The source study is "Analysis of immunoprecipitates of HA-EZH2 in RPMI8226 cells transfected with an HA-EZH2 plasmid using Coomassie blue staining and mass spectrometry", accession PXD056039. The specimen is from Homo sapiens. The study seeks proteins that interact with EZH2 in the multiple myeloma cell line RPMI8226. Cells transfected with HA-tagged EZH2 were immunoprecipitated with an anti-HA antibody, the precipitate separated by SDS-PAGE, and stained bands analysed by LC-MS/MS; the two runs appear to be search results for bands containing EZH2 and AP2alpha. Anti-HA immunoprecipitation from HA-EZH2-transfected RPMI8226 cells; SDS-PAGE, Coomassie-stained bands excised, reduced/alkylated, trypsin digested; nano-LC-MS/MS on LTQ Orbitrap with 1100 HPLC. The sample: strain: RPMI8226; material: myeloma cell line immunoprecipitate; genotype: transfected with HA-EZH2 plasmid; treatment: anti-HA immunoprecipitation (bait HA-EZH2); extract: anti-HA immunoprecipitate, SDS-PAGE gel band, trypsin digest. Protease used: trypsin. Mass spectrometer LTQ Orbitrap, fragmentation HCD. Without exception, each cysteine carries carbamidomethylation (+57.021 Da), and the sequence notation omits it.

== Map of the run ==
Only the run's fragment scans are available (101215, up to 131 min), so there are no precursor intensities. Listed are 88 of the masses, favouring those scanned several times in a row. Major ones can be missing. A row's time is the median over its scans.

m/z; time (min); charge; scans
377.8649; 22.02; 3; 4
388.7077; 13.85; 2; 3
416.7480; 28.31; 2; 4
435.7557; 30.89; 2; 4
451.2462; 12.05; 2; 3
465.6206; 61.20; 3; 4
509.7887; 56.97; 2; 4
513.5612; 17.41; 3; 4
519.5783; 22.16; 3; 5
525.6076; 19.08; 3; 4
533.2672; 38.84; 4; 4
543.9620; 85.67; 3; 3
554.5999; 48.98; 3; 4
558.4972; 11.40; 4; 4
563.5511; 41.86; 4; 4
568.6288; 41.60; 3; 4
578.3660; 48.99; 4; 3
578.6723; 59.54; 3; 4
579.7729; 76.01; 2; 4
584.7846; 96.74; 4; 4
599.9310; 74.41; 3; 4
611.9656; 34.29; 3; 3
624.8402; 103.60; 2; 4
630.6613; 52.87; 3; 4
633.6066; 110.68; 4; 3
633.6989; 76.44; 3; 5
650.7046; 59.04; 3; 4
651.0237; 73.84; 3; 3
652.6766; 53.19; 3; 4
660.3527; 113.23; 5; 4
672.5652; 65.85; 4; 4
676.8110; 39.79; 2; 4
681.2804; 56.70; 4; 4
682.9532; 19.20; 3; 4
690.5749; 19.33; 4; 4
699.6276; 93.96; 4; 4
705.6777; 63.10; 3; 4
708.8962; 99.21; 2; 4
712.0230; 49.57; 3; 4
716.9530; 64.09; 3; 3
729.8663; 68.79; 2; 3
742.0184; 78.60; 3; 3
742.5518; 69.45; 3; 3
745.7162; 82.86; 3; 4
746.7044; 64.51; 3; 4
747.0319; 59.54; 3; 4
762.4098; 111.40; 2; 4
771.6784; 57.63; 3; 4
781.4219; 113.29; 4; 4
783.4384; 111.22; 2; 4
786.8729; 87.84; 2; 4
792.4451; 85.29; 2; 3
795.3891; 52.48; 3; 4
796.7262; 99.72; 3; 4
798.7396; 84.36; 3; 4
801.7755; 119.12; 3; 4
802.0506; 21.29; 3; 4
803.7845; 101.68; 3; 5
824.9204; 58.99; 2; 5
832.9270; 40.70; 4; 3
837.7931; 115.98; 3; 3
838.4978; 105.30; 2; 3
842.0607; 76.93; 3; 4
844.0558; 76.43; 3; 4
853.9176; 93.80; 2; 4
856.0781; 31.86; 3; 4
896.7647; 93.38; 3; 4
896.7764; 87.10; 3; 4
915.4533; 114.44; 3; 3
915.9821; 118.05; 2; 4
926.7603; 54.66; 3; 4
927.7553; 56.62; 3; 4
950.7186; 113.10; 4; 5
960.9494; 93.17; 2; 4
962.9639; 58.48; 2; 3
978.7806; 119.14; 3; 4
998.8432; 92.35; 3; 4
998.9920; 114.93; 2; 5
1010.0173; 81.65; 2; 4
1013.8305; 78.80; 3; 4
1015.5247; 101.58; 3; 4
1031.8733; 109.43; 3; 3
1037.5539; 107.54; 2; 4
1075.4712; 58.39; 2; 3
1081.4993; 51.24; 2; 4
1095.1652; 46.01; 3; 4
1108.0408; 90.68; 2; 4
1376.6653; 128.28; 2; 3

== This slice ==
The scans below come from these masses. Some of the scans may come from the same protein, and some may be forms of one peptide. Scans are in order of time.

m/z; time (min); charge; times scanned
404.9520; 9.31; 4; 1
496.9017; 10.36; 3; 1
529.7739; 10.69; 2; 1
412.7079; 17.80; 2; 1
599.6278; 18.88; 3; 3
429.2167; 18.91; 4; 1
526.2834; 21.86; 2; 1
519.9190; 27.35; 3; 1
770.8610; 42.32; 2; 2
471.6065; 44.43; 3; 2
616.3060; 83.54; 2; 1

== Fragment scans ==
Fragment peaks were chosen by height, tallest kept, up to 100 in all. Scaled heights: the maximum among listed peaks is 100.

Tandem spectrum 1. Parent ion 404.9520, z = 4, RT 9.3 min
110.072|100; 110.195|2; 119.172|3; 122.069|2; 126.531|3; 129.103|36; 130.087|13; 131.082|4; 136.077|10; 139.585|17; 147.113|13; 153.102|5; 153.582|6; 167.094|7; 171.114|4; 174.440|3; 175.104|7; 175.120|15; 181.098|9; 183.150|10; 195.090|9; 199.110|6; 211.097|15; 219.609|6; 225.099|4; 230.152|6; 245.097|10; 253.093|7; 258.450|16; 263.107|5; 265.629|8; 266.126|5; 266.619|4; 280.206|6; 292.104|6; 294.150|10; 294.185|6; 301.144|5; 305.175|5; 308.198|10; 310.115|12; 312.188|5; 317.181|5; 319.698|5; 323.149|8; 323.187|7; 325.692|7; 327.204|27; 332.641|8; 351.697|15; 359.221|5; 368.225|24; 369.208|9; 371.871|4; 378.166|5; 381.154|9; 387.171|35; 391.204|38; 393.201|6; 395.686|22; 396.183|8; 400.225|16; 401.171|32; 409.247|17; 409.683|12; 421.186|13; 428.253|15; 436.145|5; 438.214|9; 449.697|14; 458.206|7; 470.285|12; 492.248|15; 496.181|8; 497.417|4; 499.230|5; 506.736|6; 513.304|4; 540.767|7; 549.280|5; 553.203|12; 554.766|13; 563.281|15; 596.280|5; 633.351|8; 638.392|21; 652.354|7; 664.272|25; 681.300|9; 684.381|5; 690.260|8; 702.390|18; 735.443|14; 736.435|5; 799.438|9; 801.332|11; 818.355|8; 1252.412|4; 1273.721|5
Ions assigned: imm H at 110.072, y1-H2O at 129.103, y1-NH3 at 130.087, y1 at 147.113, b3-NH3^2 at 153.582, GH-CO internal at 167.094, TP-CO internal at 171.114, TP-H2O internal at 181.098, GH internal at 195.090, TP internal at 199.110, b4-NH3^2 at 211.097, b4^2 at 219.609, HD-CO internal at 225.099, y2-CH4SO at 230.152, PM[Oxidation] internal at 245.097, HD internal at 253.093, y2 at 294.150, b3-H2O at 305.175, PPI internal at 308.198, GHD internal at 310.115, y6-CH4SO^2 at 319.698, b3 at 323.187, y3-CH4SO at 327.204, b7-NH3^2 at 332.641, y6^2 at 351.697, y7-CH4SO^2 at 368.225, GHDA internal at 381.154, y3 at 391.204, y7^2 at 400.225, b8-NH3^2 at 401.171, PPIT internal at 409.247, b8^2 at 409.683, b4-NH3 at 421.186, y4-CH4SO at 428.253, b4 at 438.214, b9-NH3^2 at 449.697, b9^2 at 458.206, y4 at 492.248, b10^2 at 506.736, b11^2 at 563.281, y6-CH4SO at 638.392, b7-NH3 at 664.272, b7 at 681.300, y6-H2O at 684.381, y6 at 702.390, y7-CH4SO at 735.443, y7 at 799.438, b8-NH3 at 801.332, b8 at 818.355
Call: KGHDAGDHPPITPM[Oxidation]K
Confidence: almost certain
Source protein: DNA topoisomerase 3-beta-1 (TOP3B, O95985)

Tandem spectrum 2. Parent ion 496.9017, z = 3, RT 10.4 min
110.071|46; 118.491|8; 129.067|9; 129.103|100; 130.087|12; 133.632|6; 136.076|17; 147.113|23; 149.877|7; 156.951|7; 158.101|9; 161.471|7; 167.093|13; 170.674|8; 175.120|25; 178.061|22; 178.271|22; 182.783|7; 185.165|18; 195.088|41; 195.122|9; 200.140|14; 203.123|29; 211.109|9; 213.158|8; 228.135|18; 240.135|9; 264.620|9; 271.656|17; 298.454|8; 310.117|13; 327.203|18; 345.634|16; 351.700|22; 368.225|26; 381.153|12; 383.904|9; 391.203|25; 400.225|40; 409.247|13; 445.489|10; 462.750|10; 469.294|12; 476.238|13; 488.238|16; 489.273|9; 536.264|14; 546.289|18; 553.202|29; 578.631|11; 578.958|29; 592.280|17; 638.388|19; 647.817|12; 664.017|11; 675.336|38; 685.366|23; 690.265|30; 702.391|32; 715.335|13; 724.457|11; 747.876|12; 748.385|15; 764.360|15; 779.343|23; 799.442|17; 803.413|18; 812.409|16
Relative to scan 1, this peptide measures about 128.10 Da lighter. Shared peaks include scan 1's y1, y3, y6, y6^2, y7 and y7^2. Shifted by that mass, divided by the ion's charge: scan 1's b3 to 195.088 (b2 here), b4 to 310.117 (b3 here), b7 to 553.202 (b6 here), b8 to 690.265 (b7 here), b8^2 to 345.634 (b7^2 here).
Ions assigned: imm H at 110.071, y1-H2O at 129.103, y1-NH3 at 130.087, y1 at 147.113, a2 at 167.093, b2 at 195.088, b3 at 310.117, y3-CH4SO at 327.203, b7^2 at 345.634, y6^2 at 351.700, y7-CH4SO^2 at 368.225, b4 at 381.153, y3 at 391.203, y7^2 at 400.225, PPIT internal at 409.247, b6 at 553.202, y6-CH4SO at 638.388, y12^2 at 647.817, y6-NH3 at 685.366, b7 at 690.265, y6 at 702.391, y7 at 799.442
Call: GHDAGDHPPITPM[Oxidation]K
Confidence: almost certain
Source protein: DNA topoisomerase 3-beta-1 (TOP3B, O95985)

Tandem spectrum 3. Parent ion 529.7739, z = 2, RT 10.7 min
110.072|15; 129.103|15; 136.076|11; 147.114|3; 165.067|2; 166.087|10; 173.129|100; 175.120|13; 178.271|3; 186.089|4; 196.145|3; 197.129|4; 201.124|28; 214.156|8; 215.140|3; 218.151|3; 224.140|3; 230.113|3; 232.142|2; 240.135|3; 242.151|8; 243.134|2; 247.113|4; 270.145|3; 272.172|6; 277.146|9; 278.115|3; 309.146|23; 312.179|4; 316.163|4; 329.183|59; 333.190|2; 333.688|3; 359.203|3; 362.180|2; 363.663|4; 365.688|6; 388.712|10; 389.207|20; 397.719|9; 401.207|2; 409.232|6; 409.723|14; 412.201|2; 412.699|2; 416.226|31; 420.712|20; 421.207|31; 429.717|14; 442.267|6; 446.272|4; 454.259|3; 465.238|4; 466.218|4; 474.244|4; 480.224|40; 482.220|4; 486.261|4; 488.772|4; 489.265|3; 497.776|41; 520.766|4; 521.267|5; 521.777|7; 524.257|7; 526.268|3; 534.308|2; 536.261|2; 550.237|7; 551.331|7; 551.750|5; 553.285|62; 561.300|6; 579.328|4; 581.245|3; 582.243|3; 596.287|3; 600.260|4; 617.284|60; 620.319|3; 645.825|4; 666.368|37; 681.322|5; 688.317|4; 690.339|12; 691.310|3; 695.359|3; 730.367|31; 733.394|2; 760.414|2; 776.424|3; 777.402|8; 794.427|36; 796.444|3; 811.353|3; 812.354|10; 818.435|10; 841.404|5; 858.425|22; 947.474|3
Ions assigned: imm H at 110.072, a2 at 173.129, y1 at 175.120, b2 at 201.124, IQ-CO internal at 214.156, IQ internal at 242.151, y5-CH4SO^2 at 277.146, y5^2 at 309.146, b3 at 329.183, y6-CH4SO^2 at 333.688, y3-CH4SO at 359.203, y6^2 at 365.688, y7-CH4SO^2 at 397.719, y4-CH4SO at 416.226, y7-H2O^2 at 420.712, y7-NH3^2 at 421.207, y7^2 at 429.717, b4 at 442.267, y8-CH4SO^2 at 454.259, y4 at 480.224, y8^2 at 486.261, precursor-CH4SO^2 at 497.776, precursor-H2O^2 at 520.766, precursor-NH3^2 at 521.267, a5 at 551.331, y5-CH4SO at 553.285, b5 at 579.328, y5-NH3 at 600.260, y5 at 617.284, y6-CH4SO at 666.368, y6 at 730.367, y7-CH4SO at 794.427, y7-NH3 at 841.404, y7 at 858.425
Call: SIQIHGTM[Oxidation]R
Confidence: almost certain
Source protein: Extended synaptotagmin-2 (ESYT2, A0FGR8)

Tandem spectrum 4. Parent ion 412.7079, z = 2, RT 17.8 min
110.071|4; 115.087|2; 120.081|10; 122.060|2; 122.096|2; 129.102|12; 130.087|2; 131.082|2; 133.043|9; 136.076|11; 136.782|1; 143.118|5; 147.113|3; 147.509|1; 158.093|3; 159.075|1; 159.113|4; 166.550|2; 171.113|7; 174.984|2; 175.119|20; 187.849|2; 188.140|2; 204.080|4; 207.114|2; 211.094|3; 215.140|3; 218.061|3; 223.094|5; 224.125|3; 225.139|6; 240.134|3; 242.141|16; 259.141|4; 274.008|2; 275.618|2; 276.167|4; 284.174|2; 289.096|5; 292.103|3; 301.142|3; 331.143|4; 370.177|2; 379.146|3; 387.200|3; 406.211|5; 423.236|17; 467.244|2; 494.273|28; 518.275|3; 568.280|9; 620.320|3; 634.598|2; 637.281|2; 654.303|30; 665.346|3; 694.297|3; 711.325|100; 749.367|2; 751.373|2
Ions assigned: imm F at 120.081, imm C(cam) at 133.043, a2 at 143.118, y1-NH3 at 158.093, b2 at 171.113, y1 at 175.119, GC internal at 218.061, y2-NH3 at 259.141, y2 at 276.167, GCA internal at 289.096, b3 at 331.143, CAF internal at 379.146, y3-NH3 at 406.211, y3 at 423.236, y4 at 494.273, y5-NH3 at 637.281, y5 at 654.303, y6-NH3 at 694.297, y6 at 711.325
Call: IGCAFTR
Confidence: almost certain
Source protein: DNA topoisomerase 3-beta-1 (TOP3B, O95985)

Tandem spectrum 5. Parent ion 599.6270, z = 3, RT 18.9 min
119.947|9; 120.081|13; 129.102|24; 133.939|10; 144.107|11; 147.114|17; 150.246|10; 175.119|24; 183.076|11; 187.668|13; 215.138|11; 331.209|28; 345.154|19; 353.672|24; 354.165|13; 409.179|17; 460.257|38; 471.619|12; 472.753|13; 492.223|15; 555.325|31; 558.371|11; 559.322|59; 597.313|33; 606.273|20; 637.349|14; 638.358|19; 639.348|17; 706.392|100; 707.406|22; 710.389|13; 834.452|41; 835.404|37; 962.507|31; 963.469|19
Ions assigned: imm F at 120.081, y1 at 175.119, y3 at 331.209, b7-H2O^2 at 345.154, b7^2 at 354.165, b8-H2O^2 at 409.179, y4 at 460.257, y8-H2O^2 at 472.753, b4 at 492.223, y5 at 559.322, b6 at 606.273, y6 at 706.392, y7 at 834.452, y8 at 962.507
Call: RTSM[Oxidation]GGTQQQFVEGVR
Confidence: almost certain
Source protein: Catenin beta-1 (CTNNB1, P35222)

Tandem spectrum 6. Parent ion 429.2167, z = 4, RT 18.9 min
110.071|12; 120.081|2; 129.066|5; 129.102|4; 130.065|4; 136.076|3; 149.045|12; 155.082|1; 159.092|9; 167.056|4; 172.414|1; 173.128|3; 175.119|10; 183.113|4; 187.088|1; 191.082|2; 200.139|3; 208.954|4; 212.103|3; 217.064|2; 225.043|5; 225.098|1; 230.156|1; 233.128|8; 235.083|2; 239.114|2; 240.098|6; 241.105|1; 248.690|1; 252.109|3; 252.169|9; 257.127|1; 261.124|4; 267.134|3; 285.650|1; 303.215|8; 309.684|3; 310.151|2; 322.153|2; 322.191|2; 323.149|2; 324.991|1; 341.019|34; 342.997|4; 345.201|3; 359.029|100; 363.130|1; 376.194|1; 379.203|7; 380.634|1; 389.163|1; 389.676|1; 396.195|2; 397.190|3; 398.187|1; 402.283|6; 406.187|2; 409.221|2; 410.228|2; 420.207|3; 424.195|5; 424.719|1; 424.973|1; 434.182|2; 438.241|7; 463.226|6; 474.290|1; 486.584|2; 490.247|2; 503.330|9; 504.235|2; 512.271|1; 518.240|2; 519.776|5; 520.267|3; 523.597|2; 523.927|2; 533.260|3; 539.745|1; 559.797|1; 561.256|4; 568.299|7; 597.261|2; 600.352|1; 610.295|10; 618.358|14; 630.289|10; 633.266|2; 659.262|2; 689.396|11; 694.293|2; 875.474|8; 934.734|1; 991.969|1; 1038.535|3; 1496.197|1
Ions assigned: imm H at 110.071, imm Y at 136.076, imm W at 159.092, y1 at 175.119, b2-H2O at 239.114, b2-NH3 at 240.098, y4^2 at 252.169, b2 at 257.127, y2 at 303.215, y5^2 at 309.684, b3-H2O at 310.151, ANH internal at 323.149, y6^2 at 345.201, y9^3 at 379.203, y3 at 402.283, b4-H2O at 424.195, precursor-H2O^4 at 424.719, precursor-H2O^4 isotope at 424.973, y7^2 at 438.241, y12^3 at 486.584, y4 at 503.330, PYWA internal at 518.240, y8^2 at 519.776, b9-H2O^2 at 539.745, b5-H2O at 561.256, y9^2 at 568.299, b10-H2O^2 at 597.261, y5-H2O at 600.352, y5 at 618.358, PYWAD internal at 633.266, y6 at 689.396, y7 at 875.474, y8 at 1038.535
Call: QQANHPYWADTVKR
Confidence: almost certain
Source protein: DNA topoisomerase 3-beta-1 (TOP3B, O95985)

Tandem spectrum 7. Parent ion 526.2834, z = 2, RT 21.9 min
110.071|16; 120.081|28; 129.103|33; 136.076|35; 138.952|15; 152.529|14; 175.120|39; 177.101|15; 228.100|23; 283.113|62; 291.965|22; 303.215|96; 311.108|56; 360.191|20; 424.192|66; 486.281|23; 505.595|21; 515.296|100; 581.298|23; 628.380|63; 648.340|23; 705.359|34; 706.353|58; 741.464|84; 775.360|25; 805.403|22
Ions assigned: imm Y at 136.076, y1 at 175.120, a2 at 283.113, y2 at 303.215, b2 at 311.108, b3-CH4SO at 360.191, b3 at 424.192, y4 at 515.296, y5 at 628.380, y6 at 741.464
Call: M[Oxidation]YLLPDKR
Confidence: almost certain
Source protein: Extended synaptotagmin-2 (ESYT2, A0FGR8)

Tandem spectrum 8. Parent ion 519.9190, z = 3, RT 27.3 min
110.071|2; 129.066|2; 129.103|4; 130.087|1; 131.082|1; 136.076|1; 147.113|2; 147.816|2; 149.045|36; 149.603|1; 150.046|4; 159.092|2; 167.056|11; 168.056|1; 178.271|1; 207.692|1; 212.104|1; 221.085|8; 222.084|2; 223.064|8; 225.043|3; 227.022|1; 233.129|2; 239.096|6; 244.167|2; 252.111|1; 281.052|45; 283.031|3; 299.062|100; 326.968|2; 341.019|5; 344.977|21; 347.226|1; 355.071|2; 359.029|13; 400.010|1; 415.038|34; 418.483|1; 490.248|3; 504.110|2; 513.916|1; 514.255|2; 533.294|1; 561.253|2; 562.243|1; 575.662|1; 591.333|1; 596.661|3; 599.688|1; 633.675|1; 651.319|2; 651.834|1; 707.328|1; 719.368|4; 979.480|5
Against scan 6, this peptide measures about 156.10 Da lighter. Shifted by that mass, divided by the ion's charge: scan 6's y2 to 147.113 (y1 here), y4 to 347.226 (y3 here), y6 to 533.294 (y5 here), y7 to 719.368 (y6 here), y9^2 to 490.248 (y8^2 here).
Ions assigned: imm H at 110.071, y1-H2O at 129.103, y1-NH3 at 130.087, imm Y at 136.076, y1 at 147.113, imm W at 159.092, y3 at 347.226, y8^2 at 490.248, precursor-H2O^3 at 513.916, y5 at 533.294, b5-H2O at 561.253, b5-NH3 at 562.243, y11^2 at 651.319, y6 at 719.368, y8 at 979.480
Call: QQANHPYWADTVK
Confidence: highly likely
Source protein: DNA topoisomerase 3-beta-1 (TOP3B, O95985)

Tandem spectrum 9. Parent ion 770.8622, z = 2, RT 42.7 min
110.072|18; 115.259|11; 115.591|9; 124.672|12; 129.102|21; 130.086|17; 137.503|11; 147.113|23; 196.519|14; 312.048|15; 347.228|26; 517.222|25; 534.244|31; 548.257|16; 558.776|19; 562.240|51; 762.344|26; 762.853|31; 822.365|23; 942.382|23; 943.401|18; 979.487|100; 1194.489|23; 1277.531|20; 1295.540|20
Compared with scan 8, the neutral mass is about 17.03 Da lighter. Shared peaks include that scan's y1, y3 and y8.
Ions assigned: imm H at 110.072, y1-H2O at 129.102, y1-NH3 at 130.086, y1 at 147.113, y3 at 347.228, a5 at 534.244, y9^2 at 558.776, b5 at 562.240, precursor-NH3^2 at 762.344, precursor-NH3^2 isotope at 762.853, b7 at 822.365, y8 at 979.487, b10 at 1194.489, b11-H2O at 1277.531, b11 at 1295.540
Call: [Gln->pyro-Glu]-QQANHPYWADTVK
Confidence: almost certain
Source protein: DNA topoisomerase 3-beta-1 (TOP3B, O95985)

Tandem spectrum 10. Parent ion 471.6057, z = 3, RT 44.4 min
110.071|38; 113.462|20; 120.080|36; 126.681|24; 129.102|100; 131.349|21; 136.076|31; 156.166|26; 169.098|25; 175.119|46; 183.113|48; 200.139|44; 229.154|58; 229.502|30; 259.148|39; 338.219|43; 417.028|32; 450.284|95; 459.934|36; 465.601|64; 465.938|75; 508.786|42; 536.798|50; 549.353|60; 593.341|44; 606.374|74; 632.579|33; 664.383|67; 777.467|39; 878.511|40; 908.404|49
Ions assigned: imm H at 110.071, imm F at 120.080, y1 at 175.119, a2 at 200.139, b5-H2O^2 at 259.148, y3 at 450.284, precursor-H2O^3 at 465.601, precursor-H2O^3 isotope at 465.938, y9^2 at 536.798, y4 at 549.353, y10^2 at 593.341, y5 at 664.383, y6 at 777.467, y7 at 878.511
Call: QVLGHTLDVFKR
Confidence: almost certain
Source protein: DNA topoisomerase 3-beta-1 (TOP3B, O95985)

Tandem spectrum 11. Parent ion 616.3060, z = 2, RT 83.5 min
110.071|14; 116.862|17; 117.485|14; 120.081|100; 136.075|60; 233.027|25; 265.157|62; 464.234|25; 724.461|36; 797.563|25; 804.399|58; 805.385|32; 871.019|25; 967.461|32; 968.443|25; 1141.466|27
Ions assigned: imm F at 120.081, imm Y at 136.075, y2 at 265.157, b8 at 804.399, b9 at 967.461
Call: DKM[Oxidation]SALAAYFV
Confidence: less likely
Source protein: DNA topoisomerase 3-beta-1 (TOP3B, O95985), if the peptide is right

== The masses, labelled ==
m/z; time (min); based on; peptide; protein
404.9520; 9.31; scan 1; KGHDAGDHPPITPM[Oxidation]K; TOP3B
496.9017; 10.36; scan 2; GHDAGDHPPITPM[Oxidation]K; TOP3B
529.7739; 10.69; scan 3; SIQIHGTM[Oxidation]R; ESYT2
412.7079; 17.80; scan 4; IGCAFTR; TOP3B
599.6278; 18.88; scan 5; RTSM[Oxidation]GGTQQQFVEGVR; CTNNB1
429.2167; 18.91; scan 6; QQANHPYWADTVKR; TOP3B
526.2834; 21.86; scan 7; M[Oxidation]YLLPDKR; ESYT2
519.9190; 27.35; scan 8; QQANHPYWADTVK; TOP3B
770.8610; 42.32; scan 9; [Gln->pyro-Glu]-QQANHPYWADTVK; TOP3B
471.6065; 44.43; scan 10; QVLGHTLDVFKR; TOP3B
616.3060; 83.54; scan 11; DKM[Oxidation]SALAAYFV (only a guess); TOP3B, if the peptide is right

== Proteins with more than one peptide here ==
- Scans 1, 2, 4, 6, 8, 9 and 10: 6 peptides of DNA topoisomerase 3-beta-1 (TOP3B, O95985). These scans cover residues 188-194, 356-369, 380-394 and 580-591 of its 862 residues. Scan 11 may belong here too.
- Scans 3 and 7: 2 peptides of Extended synaptotagmin-2 (ESYT2, A0FGR8). These scans cover residues 293-301 and 827-834 of its 921 residues.